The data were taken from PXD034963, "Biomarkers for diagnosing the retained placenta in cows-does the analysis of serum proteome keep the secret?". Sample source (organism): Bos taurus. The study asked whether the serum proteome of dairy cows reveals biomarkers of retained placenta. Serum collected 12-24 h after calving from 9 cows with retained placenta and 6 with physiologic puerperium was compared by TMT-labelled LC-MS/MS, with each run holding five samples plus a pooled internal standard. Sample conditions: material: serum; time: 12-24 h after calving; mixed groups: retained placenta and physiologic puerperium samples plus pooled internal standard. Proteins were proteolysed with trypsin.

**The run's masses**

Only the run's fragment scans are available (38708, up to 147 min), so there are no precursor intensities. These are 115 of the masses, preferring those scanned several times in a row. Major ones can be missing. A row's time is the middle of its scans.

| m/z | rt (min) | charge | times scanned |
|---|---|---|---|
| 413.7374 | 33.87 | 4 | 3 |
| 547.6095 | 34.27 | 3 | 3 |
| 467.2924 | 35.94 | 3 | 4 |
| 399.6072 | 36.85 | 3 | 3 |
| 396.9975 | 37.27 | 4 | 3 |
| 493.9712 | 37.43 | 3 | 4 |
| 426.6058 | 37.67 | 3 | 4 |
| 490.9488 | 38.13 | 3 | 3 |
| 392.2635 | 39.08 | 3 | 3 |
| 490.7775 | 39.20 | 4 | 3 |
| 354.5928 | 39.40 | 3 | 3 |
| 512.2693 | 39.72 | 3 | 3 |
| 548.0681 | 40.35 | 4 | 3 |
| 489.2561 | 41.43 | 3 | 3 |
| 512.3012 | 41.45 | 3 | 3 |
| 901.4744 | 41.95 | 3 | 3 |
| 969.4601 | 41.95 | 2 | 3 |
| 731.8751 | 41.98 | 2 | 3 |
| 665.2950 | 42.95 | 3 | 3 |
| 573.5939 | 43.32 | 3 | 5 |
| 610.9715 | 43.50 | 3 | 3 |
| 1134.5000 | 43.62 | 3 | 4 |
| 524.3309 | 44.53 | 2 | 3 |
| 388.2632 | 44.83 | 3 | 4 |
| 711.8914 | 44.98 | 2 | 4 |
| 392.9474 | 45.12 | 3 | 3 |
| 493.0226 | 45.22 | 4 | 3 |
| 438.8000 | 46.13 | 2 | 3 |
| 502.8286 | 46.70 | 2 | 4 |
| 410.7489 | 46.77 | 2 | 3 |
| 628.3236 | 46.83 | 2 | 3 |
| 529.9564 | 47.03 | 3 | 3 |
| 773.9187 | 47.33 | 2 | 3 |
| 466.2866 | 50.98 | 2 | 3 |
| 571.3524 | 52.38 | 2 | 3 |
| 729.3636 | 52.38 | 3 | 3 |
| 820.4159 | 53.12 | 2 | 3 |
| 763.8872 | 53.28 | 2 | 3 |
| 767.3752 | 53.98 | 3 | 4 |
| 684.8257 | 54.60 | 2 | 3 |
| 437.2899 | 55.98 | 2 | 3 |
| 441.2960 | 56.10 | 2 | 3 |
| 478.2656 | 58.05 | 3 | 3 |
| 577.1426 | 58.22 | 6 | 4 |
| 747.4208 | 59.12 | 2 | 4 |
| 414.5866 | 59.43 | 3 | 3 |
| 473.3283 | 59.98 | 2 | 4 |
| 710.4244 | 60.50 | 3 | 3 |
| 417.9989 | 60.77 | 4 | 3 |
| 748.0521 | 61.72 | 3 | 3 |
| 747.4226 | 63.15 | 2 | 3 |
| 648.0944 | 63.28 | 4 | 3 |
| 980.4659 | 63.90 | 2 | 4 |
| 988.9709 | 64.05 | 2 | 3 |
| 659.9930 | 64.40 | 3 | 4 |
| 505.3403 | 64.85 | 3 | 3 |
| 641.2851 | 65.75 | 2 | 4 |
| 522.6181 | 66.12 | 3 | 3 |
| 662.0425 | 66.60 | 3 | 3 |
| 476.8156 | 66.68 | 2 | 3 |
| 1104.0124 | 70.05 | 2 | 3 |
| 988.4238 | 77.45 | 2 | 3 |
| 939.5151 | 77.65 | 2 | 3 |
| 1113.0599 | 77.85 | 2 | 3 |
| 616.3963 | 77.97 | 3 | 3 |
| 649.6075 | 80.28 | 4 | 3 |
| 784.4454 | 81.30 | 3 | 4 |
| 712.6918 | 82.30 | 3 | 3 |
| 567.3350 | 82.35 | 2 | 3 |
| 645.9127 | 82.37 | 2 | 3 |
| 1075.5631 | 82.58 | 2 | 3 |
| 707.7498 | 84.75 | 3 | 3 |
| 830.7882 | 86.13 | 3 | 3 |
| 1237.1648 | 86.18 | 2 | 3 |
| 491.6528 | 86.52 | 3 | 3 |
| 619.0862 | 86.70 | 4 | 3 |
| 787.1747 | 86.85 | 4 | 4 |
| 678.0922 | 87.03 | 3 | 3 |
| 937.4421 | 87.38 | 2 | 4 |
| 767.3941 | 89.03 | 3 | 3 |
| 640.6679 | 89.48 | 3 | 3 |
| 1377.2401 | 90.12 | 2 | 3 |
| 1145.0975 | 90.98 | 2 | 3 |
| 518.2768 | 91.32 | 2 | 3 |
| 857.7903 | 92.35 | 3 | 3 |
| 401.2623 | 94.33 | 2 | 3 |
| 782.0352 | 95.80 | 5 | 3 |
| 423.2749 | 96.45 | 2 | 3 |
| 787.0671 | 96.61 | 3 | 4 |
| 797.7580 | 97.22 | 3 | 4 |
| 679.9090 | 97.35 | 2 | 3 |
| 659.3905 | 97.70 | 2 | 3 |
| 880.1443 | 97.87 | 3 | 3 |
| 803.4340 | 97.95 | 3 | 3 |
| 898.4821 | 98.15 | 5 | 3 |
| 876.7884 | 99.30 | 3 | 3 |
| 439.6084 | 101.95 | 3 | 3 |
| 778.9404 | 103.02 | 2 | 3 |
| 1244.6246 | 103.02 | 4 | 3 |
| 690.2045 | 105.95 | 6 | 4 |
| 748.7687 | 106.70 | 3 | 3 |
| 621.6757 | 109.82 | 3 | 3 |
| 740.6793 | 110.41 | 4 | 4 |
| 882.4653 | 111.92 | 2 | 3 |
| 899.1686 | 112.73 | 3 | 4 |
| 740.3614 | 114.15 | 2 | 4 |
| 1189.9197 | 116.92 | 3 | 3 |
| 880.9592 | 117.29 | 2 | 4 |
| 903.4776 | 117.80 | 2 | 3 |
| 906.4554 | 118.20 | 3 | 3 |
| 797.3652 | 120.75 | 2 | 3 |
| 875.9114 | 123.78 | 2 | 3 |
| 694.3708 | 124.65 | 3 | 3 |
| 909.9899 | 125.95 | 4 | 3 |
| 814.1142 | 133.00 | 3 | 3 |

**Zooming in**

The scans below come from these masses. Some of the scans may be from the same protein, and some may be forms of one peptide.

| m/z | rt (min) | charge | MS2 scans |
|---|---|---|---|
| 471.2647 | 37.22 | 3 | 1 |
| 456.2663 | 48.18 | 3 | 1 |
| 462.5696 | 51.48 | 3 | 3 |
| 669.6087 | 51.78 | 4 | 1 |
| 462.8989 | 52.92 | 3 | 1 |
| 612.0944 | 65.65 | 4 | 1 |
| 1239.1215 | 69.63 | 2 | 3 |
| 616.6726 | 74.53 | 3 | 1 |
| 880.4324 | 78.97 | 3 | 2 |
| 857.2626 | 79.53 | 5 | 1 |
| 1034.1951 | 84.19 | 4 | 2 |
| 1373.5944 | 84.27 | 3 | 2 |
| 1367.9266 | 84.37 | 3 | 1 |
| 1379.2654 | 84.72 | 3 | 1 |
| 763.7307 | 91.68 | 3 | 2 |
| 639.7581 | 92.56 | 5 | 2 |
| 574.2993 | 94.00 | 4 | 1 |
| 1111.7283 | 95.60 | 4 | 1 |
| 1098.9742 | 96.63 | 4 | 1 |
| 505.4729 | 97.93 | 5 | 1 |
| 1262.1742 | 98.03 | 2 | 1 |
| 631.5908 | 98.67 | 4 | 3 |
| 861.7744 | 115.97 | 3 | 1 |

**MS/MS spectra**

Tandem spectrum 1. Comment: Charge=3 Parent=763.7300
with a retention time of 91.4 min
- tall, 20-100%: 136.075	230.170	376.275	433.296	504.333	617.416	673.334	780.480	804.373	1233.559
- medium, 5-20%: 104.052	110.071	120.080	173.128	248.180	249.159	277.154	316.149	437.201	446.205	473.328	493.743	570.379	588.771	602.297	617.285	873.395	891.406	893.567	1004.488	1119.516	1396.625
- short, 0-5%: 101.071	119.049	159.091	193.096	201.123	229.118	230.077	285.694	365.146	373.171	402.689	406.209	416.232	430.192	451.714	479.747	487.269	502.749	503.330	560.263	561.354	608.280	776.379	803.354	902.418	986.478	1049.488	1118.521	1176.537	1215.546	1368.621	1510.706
Peak assignments:
104.052,imm M
136.075,imm Y
173.128,int(SL-CO)
201.123,int(SL)
229.118,int(LD)
230.077,int(DGG)
230.170,whole tag
249.159,int(YL-CO)
277.154,int(YL)
316.149,int(SLD)
373.171,int(SLDG)
376.275,y1
416.232,b2
433.296,y2
487.269,b3
504.333,y3
602.297,b4
617.416,y4
673.334,b5
776.379,a6
780.480,y5
804.373,b6
873.395,b7-H2O
891.406,b7
893.567,y6
986.478,b8-H2O
1004.488,b8
1119.516,b9
1176.537,b10
1215.546,b11-H2O
1233.559,b11
1368.621,a12
1396.625,b12
Plausible peptides: {"[TMT6plex]-GEADAMSLDGGYLYIAGK[TMT6plex]": 0.99}
From: Serotransferrin (TF, Q29443)

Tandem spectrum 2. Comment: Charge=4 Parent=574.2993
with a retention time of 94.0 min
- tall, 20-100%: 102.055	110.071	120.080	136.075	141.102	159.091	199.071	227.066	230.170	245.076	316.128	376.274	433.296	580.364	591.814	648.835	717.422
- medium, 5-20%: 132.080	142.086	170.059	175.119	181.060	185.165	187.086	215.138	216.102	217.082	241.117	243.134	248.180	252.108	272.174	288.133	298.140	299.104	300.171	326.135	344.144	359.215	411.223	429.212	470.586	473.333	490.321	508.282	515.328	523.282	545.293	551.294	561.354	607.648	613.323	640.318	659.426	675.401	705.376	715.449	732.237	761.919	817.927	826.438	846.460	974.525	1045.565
Peak assignments:
102.055,a1
110.071,imm H
120.080,imm F
159.091,imm W
215.138,int(EL-CO)
217.082,a2
227.066,b2-H2O
230.170,whole tag
243.134,int(EL)
245.076,b2
252.108,int(NH)
272.174,int(IW-CO)
288.133,int(WE-CO)
300.171,int(IW)
316.128,int(WE)
326.135,b3-H2O
344.144,b3
359.215,y4++
376.274,y1
429.212,int(IWE)
433.296,y2
470.586,y10+++
508.282,y11+++
523.282,y7++
551.294,y12+++
580.364,y3
591.814,y8++
613.323,y13+++
648.835,y9++
705.376,y10++
717.422,y4
761.919,y11++
817.927,y12-NH3++
826.438,y12++
846.460,y5
974.525,y6
1045.565,y7
Plausible peptides: {"EDVIWELLNHAQEHFGK[TMT6plex]": 0.99}
From: Serotransferrin (TF, Q29443)

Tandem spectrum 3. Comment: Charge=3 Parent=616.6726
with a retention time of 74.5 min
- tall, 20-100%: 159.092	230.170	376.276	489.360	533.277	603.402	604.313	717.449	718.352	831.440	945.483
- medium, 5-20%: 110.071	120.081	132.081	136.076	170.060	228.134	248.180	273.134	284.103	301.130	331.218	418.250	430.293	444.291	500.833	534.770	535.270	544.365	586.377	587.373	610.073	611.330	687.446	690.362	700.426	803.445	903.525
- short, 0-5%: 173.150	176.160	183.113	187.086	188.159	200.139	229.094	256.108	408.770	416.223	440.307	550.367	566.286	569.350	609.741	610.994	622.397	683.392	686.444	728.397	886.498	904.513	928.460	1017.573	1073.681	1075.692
Peak assignments:
159.092,imm W
200.139,int(NI-CO)
228.134,int(NI)
229.094,int(NN)
230.170,whole tag
273.134,int(NW-CO)
301.130,int(NW)
331.218,b1
376.276,y1
418.250,b2
489.360,y2
533.277,b3
586.377,y3-NH3
603.402,y3
604.313,b4
610.994,precursor-NH3+++
611.330,precursor-NH3+++ 13C
690.362,a5
700.426,y4-NH3
717.449,y4
718.352,b5
803.445,a6
831.440,b6
886.498,y5-NH3
903.525,y5
928.460,b7-NH3
945.483,b7
1017.573,y6
Plausible peptides: {"[TMT6plex]-TSDANINWNNLK[TMT6plex]": 0.99}
From: Serotransferrin (TF, Q29443)

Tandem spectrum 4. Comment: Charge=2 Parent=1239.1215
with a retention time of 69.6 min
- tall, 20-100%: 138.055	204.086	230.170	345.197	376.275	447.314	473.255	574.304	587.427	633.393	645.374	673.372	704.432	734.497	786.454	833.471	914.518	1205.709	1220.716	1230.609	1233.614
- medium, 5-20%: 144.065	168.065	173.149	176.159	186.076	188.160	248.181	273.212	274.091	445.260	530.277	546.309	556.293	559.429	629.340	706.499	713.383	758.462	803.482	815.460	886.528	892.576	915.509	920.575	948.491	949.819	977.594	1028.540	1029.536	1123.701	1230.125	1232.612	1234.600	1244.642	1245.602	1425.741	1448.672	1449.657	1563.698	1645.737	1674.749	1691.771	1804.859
Peak assignments:
230.170,whole tag
345.197,b1
376.275,y1
445.260,a2
447.314,y2
473.255,b2
546.309,a3
556.293,b3-H2O
574.304,b3
633.393,y3
645.374,a4
673.372,b4
704.432,y4
758.462,a5
786.454,b5
815.460,y5-H2O
833.471,y5
914.518,b6
948.491,y6
1028.540,b7
1230.125,precursor-H2O++
1230.609,precursor-NH3++
1233.614,y9
1244.642,b9
1449.657,y11
1563.698,y12
1674.749,y13-NH3
1691.771,y13
1804.859,y14
Plausible peptides: {"[TMT6plex]-DQTVIQNTDGNNN[Deamidated]EAWAK[TMT6plex]": 0.90}
From: Serotransferrin (TF, Q29443)

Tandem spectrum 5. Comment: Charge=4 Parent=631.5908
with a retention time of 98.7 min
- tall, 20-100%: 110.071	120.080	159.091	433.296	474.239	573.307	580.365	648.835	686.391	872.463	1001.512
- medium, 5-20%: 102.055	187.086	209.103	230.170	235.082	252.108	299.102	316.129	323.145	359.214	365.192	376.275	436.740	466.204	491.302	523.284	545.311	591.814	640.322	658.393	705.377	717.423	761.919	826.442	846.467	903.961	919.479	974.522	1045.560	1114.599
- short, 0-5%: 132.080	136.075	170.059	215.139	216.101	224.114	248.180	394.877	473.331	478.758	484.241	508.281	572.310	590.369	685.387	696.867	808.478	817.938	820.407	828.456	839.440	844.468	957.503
Relative to scan 2, this peptide measures about 229.17 Da heavier. Shared peaks include that scan's y7, y7++, y8++, y9++, y10++, y11++, y11+++ and y12++. Shifted by that mass: scan 2's b2 to 474.239, b3 to 573.307.
Peak assignments:
102.055,imm E
110.071,imm H
120.080,imm F
159.091,imm W
209.103,int(HA)
224.114,int(NH-CO)
230.170,whole tag
252.108,int(NH)
316.129,int(WE)
323.145,int(NHA)
359.214,b1
365.192,int(LNH)
376.275,y1
394.877,y8+++
433.296,y2
466.204,int(HAQE)
474.239,b2
478.758,y6-H2O++
508.281,y11+++
523.284,y7++
545.311,a3
573.307,b3
580.365,y3
591.814,y8++
640.322,y9-NH3++
648.835,y9++
658.393,a4
686.391,b4
696.867,y10-NH3++
705.377,y10++
717.423,y4
761.919,y11++
826.442,y12++
828.456,y5-H2O
839.440,b12++
846.467,y5
872.463,b5
903.961,b13++
919.479,y13++
957.503,y6-NH3
974.522,y6
1001.512,b6
1045.560,y7
1114.599,b7
Plausible peptides: {"[TMT6plex]-EDVIWELLNHAQEHFGK[TMT6plex]": 0.99}
From: Serotransferrin (TF, Q29443)

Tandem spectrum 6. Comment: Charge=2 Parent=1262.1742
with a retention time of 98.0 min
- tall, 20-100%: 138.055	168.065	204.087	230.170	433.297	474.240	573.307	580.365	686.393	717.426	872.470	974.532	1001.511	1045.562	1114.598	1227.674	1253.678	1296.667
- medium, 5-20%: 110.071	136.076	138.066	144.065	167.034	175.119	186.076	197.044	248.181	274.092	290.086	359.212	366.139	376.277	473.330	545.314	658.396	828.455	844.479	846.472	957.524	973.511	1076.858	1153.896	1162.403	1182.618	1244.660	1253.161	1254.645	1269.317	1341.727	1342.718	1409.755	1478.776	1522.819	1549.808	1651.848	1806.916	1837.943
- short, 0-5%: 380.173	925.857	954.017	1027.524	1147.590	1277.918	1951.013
Same neutral mass as scan 5, at another charge. Shared peaks include that scan's b7, y1, y2, y3, y4, y5, y6 and y7.
Peak assignments:
110.071,imm H
230.170,whole tag
359.212,b1
376.277,y1
433.297,y2
474.240,b2
545.314,a3
573.307,b3
580.365,y3
658.396,a4
686.393,b4
717.426,y4
828.455,y5-H2O
844.479,a5
846.472,y5
872.470,b5
974.532,y6
1001.511,b6
1045.562,y7
1114.598,b7
1182.618,y8
1227.674,b8
1253.161,precursor-H2O++
1253.678,precursor-NH3++
1296.667,y9
1341.727,b9
1409.755,y10
1478.776,b10
1522.819,y11
1549.808,b11
1651.848,y12
1806.916,b13
1837.943,y13
1951.013,y14
Plausible peptides: {"[TMT6plex]-EDVIWELLNHAQEHFGK[TMT6plex]": 0.99}
From: Serotransferrin (TF, Q29443)

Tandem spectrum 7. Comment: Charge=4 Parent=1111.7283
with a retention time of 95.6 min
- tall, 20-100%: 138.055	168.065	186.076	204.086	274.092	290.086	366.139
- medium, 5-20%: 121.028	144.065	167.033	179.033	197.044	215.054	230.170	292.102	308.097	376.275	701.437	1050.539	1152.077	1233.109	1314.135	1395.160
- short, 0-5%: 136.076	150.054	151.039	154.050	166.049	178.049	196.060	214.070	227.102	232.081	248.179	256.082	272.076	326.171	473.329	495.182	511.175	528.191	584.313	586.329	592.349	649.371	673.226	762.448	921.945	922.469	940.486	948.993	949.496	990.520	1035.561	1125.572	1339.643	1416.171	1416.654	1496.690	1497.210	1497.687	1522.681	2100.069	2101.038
Peak assignments:
138.055,oxonium HexNAc fragment
144.065,oxonium HexNAc fragment
168.065,oxonium HexNAc-2H2O
186.076,oxonium HexNAc-H2O
204.086,oxonium HexNAc
230.170,whole tag
274.092,oxonium NeuAc-H2O
290.086,oxonium NeuGc-H2O
292.102,oxonium NeuAc
308.097,oxonium NeuGc
366.139,oxonium HexHexNAc
376.275,y1
528.191,oxonium Hex2HexNAc
592.349,y3
649.371,y4
762.448,y5
922.469,y6
948.993,Y0++
949.496,Y0++ 13C
1035.561,y7
1050.539,Y1++
1152.077,Y2++
1233.109,Y3++
1314.135,Y4++
1395.160,Y5++
2100.069,Y1
Plausible peptides: {"[TMT6plex]-N[Glycan:HexNAc4Hex7NeuAc1NeuGc1]SSLC[Carbamidomethyl]ALC[Carbamidomethyl]IGSEK[TMT6plex] selected as M+2": 0.90}
From: Serotransferrin (TF, Q29443)

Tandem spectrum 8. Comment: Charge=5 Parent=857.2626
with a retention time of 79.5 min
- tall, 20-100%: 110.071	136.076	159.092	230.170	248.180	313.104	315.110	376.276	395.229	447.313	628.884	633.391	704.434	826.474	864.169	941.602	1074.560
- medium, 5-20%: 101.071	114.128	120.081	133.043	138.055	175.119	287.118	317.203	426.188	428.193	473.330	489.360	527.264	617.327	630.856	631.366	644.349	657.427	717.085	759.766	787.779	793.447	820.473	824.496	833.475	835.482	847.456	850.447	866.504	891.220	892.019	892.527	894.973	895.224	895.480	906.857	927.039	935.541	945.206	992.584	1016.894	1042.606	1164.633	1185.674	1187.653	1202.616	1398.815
Peak assignments:
101.071,imm Q
120.081,imm F
133.043,imm C(cam)
159.092,imm W
230.170,whole tag
317.203,y3++
376.276,y1
447.313,y2
630.856,b7++
633.391,y3
704.434,y4
717.085,b13+++
759.766,b14+++
793.447,b15+++
826.474,b16+++
833.475,y5
864.169,b17+++
906.857,b18+++
1016.894,b21+++
Plausible peptides: {"[TMT6plex]-C[Carbamidomethyl]LVEK[TMT6plex]GDVAFVK[TMT6plex]DQTVIQNTDGNNNEAWAK[TMT6plex] selected as M+2": 0.65, "[TMT6plex]-C[Carbamidomethyl]LVEK[TMT6plex]GDVAFVK[TMT6plex]DQTVIQN[Deamidated]TDGNNNEAWAK[TMT6plex] selected as M+1": 0.05, "[TMT6plex]-C[Carbamidomethyl]LVEK[TMT6plex]GDVAFVK[TMT6plex]DQTVIQNTDGN[Deamidated]NNEAWAK[TMT6plex] selected as M+1": 0.05, "other": 0.25}
Either deamidation, or the instrument picked a heavier isotope.
From: Serotransferrin (TF, Q29443), if the peptide is right

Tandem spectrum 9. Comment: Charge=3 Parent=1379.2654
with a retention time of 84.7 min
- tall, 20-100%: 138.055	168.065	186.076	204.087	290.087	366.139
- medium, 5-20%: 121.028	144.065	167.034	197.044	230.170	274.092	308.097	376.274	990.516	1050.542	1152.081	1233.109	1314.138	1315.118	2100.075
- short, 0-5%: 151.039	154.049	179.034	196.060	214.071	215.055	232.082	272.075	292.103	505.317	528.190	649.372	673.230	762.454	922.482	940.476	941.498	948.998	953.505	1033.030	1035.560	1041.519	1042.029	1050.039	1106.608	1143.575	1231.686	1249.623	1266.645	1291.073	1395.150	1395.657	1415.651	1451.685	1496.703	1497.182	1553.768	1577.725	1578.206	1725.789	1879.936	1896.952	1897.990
Peak assignments:
138.055,oxonium HexNAc fragment
144.065,oxonium HexNAc fragment
168.065,oxonium HexNAc-2H2O
186.076,oxonium HexNAc-H2O
204.087,oxonium HexNAc
230.170,whole tag
366.139,oxonium HexHexNAc
376.274,y1
505.317,y2
528.190,oxonium Hex2HexNAc
649.372,y4
762.454,y5
922.482,y6
948.998,Y0++
1035.560,y7
1050.542,Y1++
1106.608,y8
1152.081,Y2++
1233.109,Y3++
1249.623,y9-NH3
1266.645,y9
1314.138,Y4++
1395.150,Y5++
1395.657,Y5++ 13C
1553.768,y12
2100.075,Y1
Plausible peptides: {"[TMT6plex]-NSSLC[Carbamidomethyl]ALC[Carbamidomethyl]IGSEK[TMT6plex], glycosylated (about 2239 Da of glycan, composition uncertain)": 0.90}
From: Serotransferrin (TF, Q29443)

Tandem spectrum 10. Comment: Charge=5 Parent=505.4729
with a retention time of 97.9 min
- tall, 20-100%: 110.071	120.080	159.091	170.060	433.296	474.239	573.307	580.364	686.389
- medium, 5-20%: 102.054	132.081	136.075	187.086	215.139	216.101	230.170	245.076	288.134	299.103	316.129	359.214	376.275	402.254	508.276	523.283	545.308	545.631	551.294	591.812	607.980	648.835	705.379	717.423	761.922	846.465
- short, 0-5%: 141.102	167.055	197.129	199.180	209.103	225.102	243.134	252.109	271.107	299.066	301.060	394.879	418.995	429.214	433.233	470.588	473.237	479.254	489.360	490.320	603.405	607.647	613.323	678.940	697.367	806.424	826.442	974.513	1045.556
The same neutral mass as scan 6, in a different charge state and at about the same time. The peaks in common include scan 6's b4, y1, y2, y3, y4, y5, y6 and y7.
Peak assignments:
102.054,imm E
110.071,imm H
120.080,imm F
159.091,imm W
209.103,int(HA)
215.139,int(EL-CO)
230.170,whole tag
243.134,int(EL)
252.109,int(NH)
288.134,int(WE-CO)
316.129,int(WE)
359.214,b1
376.275,y1
394.879,y8+++
429.214,int(IWE)
433.296,y2
470.588,y10+++
474.239,b2
479.254,y6-NH3++
508.276,y11+++
523.283,y7++
545.308,a3
551.294,y12+++
573.307,b3
580.364,y3
591.812,y8++
613.323,y13+++
648.835,y9++
686.389,b4
705.379,y10++
717.423,y4
761.922,y11++
826.442,y12++
846.465,y5
974.513,y6
1045.556,y7
Plausible peptides: {"[TMT6plex]-EDVIWELLNHAQEHFGK[TMT6plex]": 0.99}
From: Serotransferrin (TF, Q29443)

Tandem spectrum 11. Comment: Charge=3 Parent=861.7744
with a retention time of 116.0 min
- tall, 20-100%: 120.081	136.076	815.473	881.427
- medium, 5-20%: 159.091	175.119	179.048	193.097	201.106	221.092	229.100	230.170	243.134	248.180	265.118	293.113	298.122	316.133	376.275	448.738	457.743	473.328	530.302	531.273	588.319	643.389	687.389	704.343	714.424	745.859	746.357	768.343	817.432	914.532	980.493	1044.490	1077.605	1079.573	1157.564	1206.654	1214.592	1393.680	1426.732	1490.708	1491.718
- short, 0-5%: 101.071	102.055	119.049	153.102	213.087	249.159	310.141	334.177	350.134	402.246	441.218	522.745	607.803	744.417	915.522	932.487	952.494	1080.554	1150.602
Peak assignments:
101.071,imm Q
102.055,imm E
120.081,imm F
136.076,imm Y
175.119,y1
193.097,int(GY-CO)
221.092,int(GY)
230.170,whole tag
243.134,int(EL)
265.118,int(YE-CO)
293.113,int(YE)
334.177,int(YLG)
350.134,int(GYE)
402.246,y3
530.302,y4
643.389,y5
704.343,b4-CH4SO
714.424,y6
768.343,b4
815.473,y7
817.432,b5-CH4SO
881.427,b5
980.493,b6-CH4SO
1044.490,b6
1077.605,y9
1150.602,b8-CH4SO
1157.564,b7
1206.654,y10
1214.592,b8
1426.732,y12
Plausible peptides: {"[TMT6plex]-M[Oxidation]DFELYLGYEYVTALQNLR": 0.99}
From: Serotransferrin (TF, Q29443)

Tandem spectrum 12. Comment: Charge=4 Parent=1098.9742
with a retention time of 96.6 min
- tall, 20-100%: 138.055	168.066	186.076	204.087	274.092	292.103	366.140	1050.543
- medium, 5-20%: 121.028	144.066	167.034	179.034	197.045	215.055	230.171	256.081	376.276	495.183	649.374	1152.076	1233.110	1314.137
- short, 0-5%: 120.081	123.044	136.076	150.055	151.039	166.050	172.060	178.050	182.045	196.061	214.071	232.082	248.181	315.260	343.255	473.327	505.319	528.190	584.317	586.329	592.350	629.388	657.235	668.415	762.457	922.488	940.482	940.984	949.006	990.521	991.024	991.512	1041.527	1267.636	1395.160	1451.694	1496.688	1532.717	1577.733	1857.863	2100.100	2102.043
Peak assignments:
138.055,oxonium HexNAc fragment
144.066,oxonium HexNAc fragment
168.066,oxonium HexNAc-2H2O
186.076,oxonium HexNAc-H2O
204.087,oxonium HexNAc
230.171,whole tag
274.092,oxonium NeuAc-H2O
292.103,oxonium NeuAc
366.140,oxonium HexHexNAc
376.276,y1
505.319,y2
528.190,oxonium Hex2HexNAc
592.350,y3
649.374,y4
657.235,oxonium HexHexNAcNeuAc
762.457,y5
922.488,y6
949.006,Y0++
1050.543,Y1++
1152.076,Y2++
1233.110,Y3++
1314.137,Y4++
1395.160,Y5++
Plausible peptides: {"[TMT6plex]-N[Glycan:HexNAc4Hex5NeuAc3]SSLC[Carbamidomethyl]ALC[Carbamidomethyl]IGSEK[TMT6plex]": 0.90}
From: Serotransferrin (TF, Q29443)

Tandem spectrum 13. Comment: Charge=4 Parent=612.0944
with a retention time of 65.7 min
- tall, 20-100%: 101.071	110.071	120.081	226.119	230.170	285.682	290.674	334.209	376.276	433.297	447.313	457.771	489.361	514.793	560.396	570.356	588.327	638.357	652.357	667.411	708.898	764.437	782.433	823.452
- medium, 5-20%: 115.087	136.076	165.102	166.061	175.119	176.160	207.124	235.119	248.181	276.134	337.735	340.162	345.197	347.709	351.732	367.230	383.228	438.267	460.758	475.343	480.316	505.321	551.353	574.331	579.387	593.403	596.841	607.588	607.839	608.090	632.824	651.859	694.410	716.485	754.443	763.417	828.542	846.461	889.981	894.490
Peak assignments:
101.071,imm Q
110.071,imm H
120.081,imm F
207.124,int(PH-CO)
230.170,whole tag
235.119,int(PH)
276.134,int(FQ)
285.682,y3++
334.209,y4++
345.197,b1
351.732,b2++
376.276,y1
433.297,y2
457.771,b4++
514.793,b5++
570.356,y3
588.327,b6++
607.588,precursor-H2O++++
607.839,precursor-NH3++++
608.090,precursor-NH3++++ 13C
652.357,b7++
667.411,y4
708.898,b8++
754.443,y5
782.433,b9++
846.461,b10++
889.981,b11++
Plausible peptides: {"[TMT6plex]-DK[TMT6plex]PDNFQLFQSPHGK[TMT6plex]": 0.99}
From: Serotransferrin (TF, Q29443)

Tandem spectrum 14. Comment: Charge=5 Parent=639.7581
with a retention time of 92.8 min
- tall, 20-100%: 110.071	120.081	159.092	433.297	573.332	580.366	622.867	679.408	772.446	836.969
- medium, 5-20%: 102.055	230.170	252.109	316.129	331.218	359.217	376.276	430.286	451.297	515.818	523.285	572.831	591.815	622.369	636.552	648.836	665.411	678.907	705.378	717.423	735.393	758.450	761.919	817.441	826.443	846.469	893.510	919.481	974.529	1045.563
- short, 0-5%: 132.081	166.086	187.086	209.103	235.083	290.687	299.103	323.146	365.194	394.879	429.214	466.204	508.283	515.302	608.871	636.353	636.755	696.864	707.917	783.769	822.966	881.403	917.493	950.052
Relative to scan 5, this peptide measures about 671.42 Da heavier. Recurring here: scan 5's y8++, y8+++, y9++, y10++, y11++, y11+++, y12++ and y13++.
Peak assignments:
102.055,imm E
110.071,imm H
120.081,imm F
159.092,imm W
209.103,int(HA)
230.170,whole tag
252.109,int(NH)
290.687,y3++
316.129,int(WE)
323.146,int(NHA)
331.218,b1
359.217,y4++
365.194,int(LNH)
376.276,y1
394.879,y8+++
429.214,int(IWE)
430.286,b2
433.297,y2
451.297,b5++
466.204,int(HAQE)
508.283,y11+++
515.818,b6++
523.285,y7++
573.332,b7++
580.366,y3
591.815,y8++
622.867,b8++
636.353,precursor-NH3^5
636.552,precursor-NH3^5 13C
636.755,precursor-NH3^5 13C2
648.836,y9++
679.408,b9++
696.864,y10-NH3++
705.378,y10++
717.423,y4
761.919,y11++
772.446,b10++
783.769,b17+++
817.441,y12-H2O++
826.443,y12++
836.969,b11++
846.469,y5
893.510,b12++
919.481,y13++
950.052,b13++
974.529,y6
1045.563,y7
Plausible peptides: {"[TMT6plex]-TVGGK[TMT6plex]EDVIWELLNHAQEHFGK[TMT6plex]": 0.99}
From: Serotransferrin (TF, Q29443)

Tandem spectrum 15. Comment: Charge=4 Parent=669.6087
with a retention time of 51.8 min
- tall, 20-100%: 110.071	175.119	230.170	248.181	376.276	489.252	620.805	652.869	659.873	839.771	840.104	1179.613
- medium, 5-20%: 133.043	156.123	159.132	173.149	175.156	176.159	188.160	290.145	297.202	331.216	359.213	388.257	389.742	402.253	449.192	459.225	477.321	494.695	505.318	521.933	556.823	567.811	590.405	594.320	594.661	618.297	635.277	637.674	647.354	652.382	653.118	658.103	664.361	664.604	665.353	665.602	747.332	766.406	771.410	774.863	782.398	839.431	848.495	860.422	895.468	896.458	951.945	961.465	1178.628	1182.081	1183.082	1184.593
Peak assignments:
133.043,imm C(cam)
230.170,whole tag
331.216,a1
359.213,b1
376.276,y1
402.253,b3++
459.225,y5++
521.933,y9+++
556.823,b6++
665.353,precursor-NH3++++
665.602,precursor-NH3++++ 13C
766.406,y4
782.398,y9++
Plausible peptides: {"[TMT6plex]-ESK[TMT6plex]PPDSSK[TMT6plex]DEC[Carbamidomethyl]MVK[TMT6plex] plus a sodium ion in place of a proton (+21.982 Da), site not determined": 0.40, "other": 0.60}
From: Serotransferrin (TF, Q29443), if the peptide is right

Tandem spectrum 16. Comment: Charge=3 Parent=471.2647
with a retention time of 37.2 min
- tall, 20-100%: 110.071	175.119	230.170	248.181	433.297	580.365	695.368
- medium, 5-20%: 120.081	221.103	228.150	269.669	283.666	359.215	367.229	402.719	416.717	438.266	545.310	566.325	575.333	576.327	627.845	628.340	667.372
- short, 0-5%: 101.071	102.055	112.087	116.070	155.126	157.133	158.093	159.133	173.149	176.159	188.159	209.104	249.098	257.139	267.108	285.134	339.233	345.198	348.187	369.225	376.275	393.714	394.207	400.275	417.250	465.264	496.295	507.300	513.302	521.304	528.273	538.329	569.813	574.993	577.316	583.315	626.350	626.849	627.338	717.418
Against scan 2, this peptide measures about 882.40 Da lighter. Shared peaks include scan 2's y1, y2, y3, y4 and y4++.
Peak assignments:
101.071,imm Q
102.055,imm E
110.071,imm H
120.081,imm F
230.170,whole tag
249.098,int(EH-H2O)
257.139,int(HF-CO)
267.108,int(EH)
283.666,b3++
285.134,int(HF)
339.233,a1
348.187,b4++
359.215,y4++
367.229,b1
376.275,y1
416.717,b5++
433.297,y2
438.266,b2
465.264,precursor-H2O+++
538.329,a3
566.325,b3
580.365,y3
667.372,a4
695.368,b4
717.418,y4
Plausible peptides: {"[TMT6plex]-HAQEHFGK[TMT6plex]": 0.99}
From: Serotransferrin (TF, Q29443)

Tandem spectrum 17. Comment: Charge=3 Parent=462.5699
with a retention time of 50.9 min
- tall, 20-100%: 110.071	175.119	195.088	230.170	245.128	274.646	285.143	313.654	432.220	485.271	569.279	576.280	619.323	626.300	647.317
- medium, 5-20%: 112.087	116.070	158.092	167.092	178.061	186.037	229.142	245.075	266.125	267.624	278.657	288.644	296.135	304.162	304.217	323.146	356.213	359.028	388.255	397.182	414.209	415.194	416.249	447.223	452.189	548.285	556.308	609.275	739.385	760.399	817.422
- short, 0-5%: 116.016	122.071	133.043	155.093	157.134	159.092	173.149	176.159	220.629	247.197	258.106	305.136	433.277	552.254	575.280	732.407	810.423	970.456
Peak assignments:
110.071,imm H
112.087,imm R-NH3
133.043,imm C(cam)
158.092,y1-NH3
159.092,imm W
167.092,int(GH-CO)
175.119,y1
195.088,int(GH)
230.170,whole tag
258.106,int(QE)
266.125,int(HQ)
285.143,y4++
304.162,y2
313.654,y5++
323.146,int(GHQ)
388.255,a1
414.209,y3-H2O
415.194,y3-NH3
416.249,b1
432.220,y3
452.189,int(GHQE)
548.285,a2
552.254,y4-NH3
569.279,y4
576.280,b2
609.275,y5-NH3
619.323,a3
626.300,y5
647.317,b3
732.407,a4
739.385,y6
760.399,b4
810.423,y7
817.422,b5
970.456,y8
Plausible peptides: {"[TMT6plex]-WC[Carbamidomethyl]AIGHQER": 0.99}
From: Serotransferrin (TF, Q29443)

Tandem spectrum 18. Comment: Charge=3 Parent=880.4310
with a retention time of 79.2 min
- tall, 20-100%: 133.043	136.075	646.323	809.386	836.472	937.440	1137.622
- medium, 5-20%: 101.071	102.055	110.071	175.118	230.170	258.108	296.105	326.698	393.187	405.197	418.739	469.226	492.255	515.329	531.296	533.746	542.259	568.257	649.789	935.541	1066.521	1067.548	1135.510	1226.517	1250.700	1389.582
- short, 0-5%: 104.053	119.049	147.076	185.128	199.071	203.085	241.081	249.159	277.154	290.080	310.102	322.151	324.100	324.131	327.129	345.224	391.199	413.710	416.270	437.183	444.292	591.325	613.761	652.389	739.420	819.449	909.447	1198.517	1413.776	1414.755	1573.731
Peak assignments:
101.071,imm Q
102.055,imm E
104.053,imm M
110.071,imm H
133.043,imm C(cam)
136.075,imm Y
175.118,y1
185.128,int(LA)
203.085,int(AM)
230.170,whole tag
249.159,int(YL-CO)
258.108,int(QE)
277.154,int(YL)
290.080,int(EC[Carbamidomethyl])
296.105,int(C[Carbamidomethyl]Y-CO)
322.151,int(PSH)
324.100,int(C[Carbamidomethyl]Y)
326.698,y6++
345.224,y3
393.187,int(PSHA)
416.270,b2
418.739,y8++
437.183,int(C[Carbamidomethyl]YL)
444.292,y4
492.255,int(PSHAV)
515.329,y5
531.296,b3
591.325,int(PSHAVV)
646.323,b4
652.389,y6
739.420,y7
809.386,b5
819.449,y8-NH3
836.472,y8
909.447,a6
935.541,y9
937.440,b6
1137.622,y11
1198.517,a8
1226.517,b8
1250.700,y12
1389.582,b9
1413.776,y13
Plausible peptides: {"[TMT6plex]-SVDDYQEC[Carbamidomethyl]YLAMVPSHAVVAR": 0.99}
From: Serotransferrin (TF, Q29443)

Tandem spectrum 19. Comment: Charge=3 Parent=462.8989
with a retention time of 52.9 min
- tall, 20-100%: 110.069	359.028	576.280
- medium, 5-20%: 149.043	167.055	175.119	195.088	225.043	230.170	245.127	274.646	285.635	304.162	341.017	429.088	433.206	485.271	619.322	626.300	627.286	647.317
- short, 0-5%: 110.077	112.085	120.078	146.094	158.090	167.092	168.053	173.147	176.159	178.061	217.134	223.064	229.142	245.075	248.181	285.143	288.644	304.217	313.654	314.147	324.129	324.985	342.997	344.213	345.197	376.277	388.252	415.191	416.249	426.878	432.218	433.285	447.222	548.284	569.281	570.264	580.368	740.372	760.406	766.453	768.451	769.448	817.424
Relative to scan 17, this peptide measures about 0.99 Da heavier. Recurring here: scan 17's b1, b2, b3, b4, b5, y1 and y2. Shifted by that mass, divided by the ion's charge: scan 17's y3 to 433.206, y4 to 570.264, y4++ to 285.635, y5 to 627.286, y5++ to 314.147.
Peak assignments:
110.069,imm H
158.090,y1-NH3
175.119,y1
230.170,whole tag
285.635,y4++
304.162,y2
314.147,y5++
324.129,int(GHQ[Deamidated])
388.252,a1
415.191,y3-H2O
416.249,b1
433.206,y3
548.284,a2
570.264,y4
576.280,b2
619.322,a3
627.286,y5
647.317,b3
740.372,y6
760.406,b4
817.424,b5
Plausible peptides: {"[TMT6plex]-WC[Carbamidomethyl]AIGHQ[Deamidated]ER": 0.98}
From: Serotransferrin (TF, Q29443)

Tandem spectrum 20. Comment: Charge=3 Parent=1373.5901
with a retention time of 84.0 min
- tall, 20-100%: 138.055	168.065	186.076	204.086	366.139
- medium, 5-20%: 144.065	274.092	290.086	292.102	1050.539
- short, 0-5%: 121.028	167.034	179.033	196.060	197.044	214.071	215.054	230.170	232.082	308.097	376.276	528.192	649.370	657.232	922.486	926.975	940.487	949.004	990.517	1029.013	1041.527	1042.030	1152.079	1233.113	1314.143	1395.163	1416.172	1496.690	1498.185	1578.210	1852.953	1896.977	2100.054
Peak assignments:
138.055,oxonium HexNAc fragment
144.065,oxonium HexNAc fragment
168.065,oxonium HexNAc-2H2O
186.076,oxonium HexNAc-H2O
204.086,oxonium HexNAc
230.170,whole tag
274.092,oxonium NeuAc-H2O
290.086,oxonium NeuGc-H2O
292.102,oxonium NeuAc
308.097,oxonium NeuGc
366.139,oxonium HexHexNAc
376.276,y1
528.192,oxonium Hex2HexNAc
649.370,y4
657.232,oxonium HexHexNAcNeuAc
922.486,y6
949.004,Y0++
1050.539,Y1++
1152.079,Y2++
1233.113,Y3++
1314.143,Y4++
1395.163,Y5++
1896.977,Y0
2100.054,Y1
Plausible peptides: {"[TMT6plex]-N[Glycan:HexNAc4Hex5NeuAc1NeuGc1]SSLC[Carbamidomethyl]ALC[Carbamidomethyl]IGSEK[TMT6plex] selected as M+1": 0.90}
From: Serotransferrin (TF, Q29443)

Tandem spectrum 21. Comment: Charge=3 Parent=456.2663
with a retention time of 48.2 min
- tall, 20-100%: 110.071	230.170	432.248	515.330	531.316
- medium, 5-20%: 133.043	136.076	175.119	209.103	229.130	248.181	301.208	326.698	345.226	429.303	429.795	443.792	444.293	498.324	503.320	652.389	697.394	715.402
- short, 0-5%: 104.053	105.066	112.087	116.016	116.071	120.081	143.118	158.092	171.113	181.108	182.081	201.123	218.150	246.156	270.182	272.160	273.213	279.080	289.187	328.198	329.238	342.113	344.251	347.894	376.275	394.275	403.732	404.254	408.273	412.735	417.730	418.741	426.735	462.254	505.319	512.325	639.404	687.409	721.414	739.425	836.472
Compared with scan 18, the neutral mass is about 1272.49 Da lighter. Recurring here: scan 18's y3, y4, y5, y6, y6++, y7, y8 and y8++.
Peak assignments:
104.053,imm M
110.071,imm H
112.087,imm R-NH3
143.118,int(AV-CO)
158.092,y1-NH3
171.113,int(AV)
175.119,y1
181.108,int(HA-CO)
209.103,int(HA)
229.130,y2-NH3
230.170,whole tag
246.156,y2
270.182,int(AVV)
273.213,a1
301.208,b1
326.698,y6++
328.198,y3-NH3
345.226,y3
404.254,a2
417.730,b6-H2O++
418.741,y8++
426.735,b6++
432.248,b2
444.293,y4
462.254,b7++
503.320,a3
515.330,y5
531.316,b3
652.389,y6
687.409,a5
697.394,b5-H2O
715.402,b5
721.414,y7-H2O
739.425,y7
836.472,y8
Plausible peptides: {"[TMT6plex]-AMVPSHAVVAR": 0.99}
From: Serotransferrin (TF, Q29443)

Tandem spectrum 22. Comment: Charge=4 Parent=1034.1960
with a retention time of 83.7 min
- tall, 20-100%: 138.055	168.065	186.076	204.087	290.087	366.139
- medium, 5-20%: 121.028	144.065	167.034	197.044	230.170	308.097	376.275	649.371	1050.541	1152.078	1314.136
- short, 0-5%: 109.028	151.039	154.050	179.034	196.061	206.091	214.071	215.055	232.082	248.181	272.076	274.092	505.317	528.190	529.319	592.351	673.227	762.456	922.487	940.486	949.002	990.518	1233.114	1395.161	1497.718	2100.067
Peak assignments:
138.055,oxonium HexNAc fragment
144.065,oxonium HexNAc fragment
168.065,oxonium HexNAc-2H2O
186.076,oxonium HexNAc-H2O
204.087,oxonium HexNAc
230.170,whole tag
290.087,oxonium NeuGc-H2O
308.097,oxonium NeuGc
366.139,oxonium HexHexNAc
376.275,y1
505.317,y2
528.190,oxonium Hex2HexNAc
592.351,y3
649.371,y4
762.456,y5
922.487,y6
949.002,Y0++
1050.541,Y1++
1152.078,Y2++
1233.114,Y3++
1314.136,Y4++
1395.161,Y5++
2100.067,Y1
Plausible peptides: {"[TMT6plex]-N[Glycan:HexNAc4Hex5NeuGc2]SSLC[Carbamidomethyl]ALC[Carbamidomethyl]IGSEK[TMT6plex]": 0.90}
From: Serotransferrin (TF, Q29443)

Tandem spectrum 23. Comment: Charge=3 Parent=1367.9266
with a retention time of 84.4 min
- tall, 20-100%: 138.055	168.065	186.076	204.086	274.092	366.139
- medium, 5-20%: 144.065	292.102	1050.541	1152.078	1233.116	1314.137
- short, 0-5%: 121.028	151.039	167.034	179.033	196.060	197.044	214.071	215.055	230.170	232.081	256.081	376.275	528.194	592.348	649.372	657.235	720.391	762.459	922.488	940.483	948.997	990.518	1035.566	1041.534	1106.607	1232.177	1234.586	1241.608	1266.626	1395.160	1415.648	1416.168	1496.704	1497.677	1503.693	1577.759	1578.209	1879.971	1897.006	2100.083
Peak assignments:
138.055,oxonium HexNAc fragment
144.065,oxonium HexNAc fragment
168.065,oxonium HexNAc-2H2O
186.076,oxonium HexNAc-H2O
204.086,oxonium HexNAc
230.170,whole tag
274.092,oxonium NeuAc-H2O
292.102,oxonium NeuAc
366.139,oxonium HexHexNAc
376.275,y1
528.194,oxonium Hex2HexNAc
592.348,y3
649.372,y4
657.235,oxonium HexHexNAcNeuAc
762.459,y5
922.488,y6
948.997,Y0++
1035.566,y7
1050.541,Y1++
1106.607,y8
1152.078,Y2++
1233.116,Y3++
1266.626,y9
1314.137,Y4++
1395.160,Y5++
1503.693,b12-H2O
1897.006,Y0
2100.083,Y1
Plausible peptides: {"[TMT6plex]-N[Glycan:HexNAc4Hex5NeuAc2]SSLC[Carbamidomethyl]ALC[Carbamidomethyl]IGSEK[TMT6plex]": 0.90}
From: Serotransferrin (TF, Q29443)

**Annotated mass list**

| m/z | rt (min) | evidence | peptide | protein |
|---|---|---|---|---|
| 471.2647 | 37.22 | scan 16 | [TMT6plex]-HAQEHFGK[TMT6plex] | TF |
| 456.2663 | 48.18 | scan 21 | [TMT6plex]-AMVPSHAVVAR | TF |
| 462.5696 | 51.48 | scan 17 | [TMT6plex]-WC[Carbamidomethyl]AIGHQER | TF |
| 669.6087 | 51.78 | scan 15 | [TMT6plex]-ESK[TMT6plex]PPDSSK[TMT6plex]DEC[Carbamidomethyl]MVK[TMT6plex] with a sodium ion in place of a proton (+21.982 Da) (unlocalised) (only a guess) | TF, if the peptide is right |
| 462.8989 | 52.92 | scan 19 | [TMT6plex]-WC[Carbamidomethyl]AIGHQ[Deamidated]ER | TF |
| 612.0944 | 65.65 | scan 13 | [TMT6plex]-DK[TMT6plex]PDNFQLFQSPHGK[TMT6plex] | TF |
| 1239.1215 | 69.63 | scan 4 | [TMT6plex]-DQTVIQNTDGNNN[Deamidated]EAWAK[TMT6plex] | TF |
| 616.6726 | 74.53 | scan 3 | [TMT6plex]-TSDANINWNNLK[TMT6plex] | TF |
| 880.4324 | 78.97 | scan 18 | [TMT6plex]-SVDDYQEC[Carbamidomethyl]YLAMVPSHAVVAR | TF |
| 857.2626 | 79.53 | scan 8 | [TMT6plex]-C[Carbamidomethyl]LVEK[TMT6plex]GDVAFVK[TMT6plex]DQTVIQNTDGNNNEAWAK[TMT6plex] selected as M+2 (uncertain) | TF, if the peptide is right |
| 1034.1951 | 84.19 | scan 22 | [TMT6plex]-N[Glycan:HexNAc4Hex5NeuGc2]SSLC[Carbamidomethyl]ALC[Carbamidomethyl]IGSEK[TMT6plex] | TF |
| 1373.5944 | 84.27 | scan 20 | [TMT6plex]-N[Glycan:HexNAc4Hex5NeuAc1NeuGc1]SSLC[Carbamidomethyl]ALC[Carbamidomethyl]IGSEK[TMT6plex] selected as M+1 | TF |
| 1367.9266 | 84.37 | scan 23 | [TMT6plex]-N[Glycan:HexNAc4Hex5NeuAc2]SSLC[Carbamidomethyl]ALC[Carbamidomethyl]IGSEK[TMT6plex] | TF |
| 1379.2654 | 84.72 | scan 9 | [TMT6plex]-NSSLC[Carbamidomethyl]ALC[Carbamidomethyl]IGSEK[TMT6plex], glycosylated (about 2239 Da of glycan, composition uncertain) | TF |
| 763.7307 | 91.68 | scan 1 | [TMT6plex]-GEADAMSLDGGYLYIAGK[TMT6plex] | TF |
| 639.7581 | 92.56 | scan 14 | [TMT6plex]-TVGGK[TMT6plex]EDVIWELLNHAQEHFGK[TMT6plex] | TF |
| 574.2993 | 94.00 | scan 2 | EDVIWELLNHAQEHFGK[TMT6plex] | TF |
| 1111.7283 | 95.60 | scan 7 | [TMT6plex]-N[Glycan:HexNAc4Hex7NeuAc1NeuGc1]SSLC[Carbamidomethyl]ALC[Carbamidomethyl]IGSEK[TMT6plex] selected as M+2 | TF |
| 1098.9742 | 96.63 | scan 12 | [TMT6plex]-N[Glycan:HexNAc4Hex5NeuAc3]SSLC[Carbamidomethyl]ALC[Carbamidomethyl]IGSEK[TMT6plex] | TF |
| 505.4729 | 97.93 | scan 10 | [TMT6plex]-EDVIWELLNHAQEHFGK[TMT6plex] | TF |
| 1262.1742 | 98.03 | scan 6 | [TMT6plex]-EDVIWELLNHAQEHFGK[TMT6plex] | TF |
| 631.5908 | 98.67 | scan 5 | [TMT6plex]-EDVIWELLNHAQEHFGK[TMT6plex] | TF |
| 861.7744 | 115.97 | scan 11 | [TMT6plex]-M[Oxidation]DFELYLGYEYVTALQNLR | TF |

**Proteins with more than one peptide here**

- Scans 1, 2, 3, 4, 5, 6, 7, 9, 10, 11, 12, 13, 14, 16, 17, 18, 19, 20, 21, 22 and 23: 12 peptides of Serotransferrin (TF, Q29443). These scans cover residues 257-314, 332-350, 366-374, 406-423, 457-468, 514-526 and 561-578 of its 704 residues. Scans 8 and 15 may belong here too.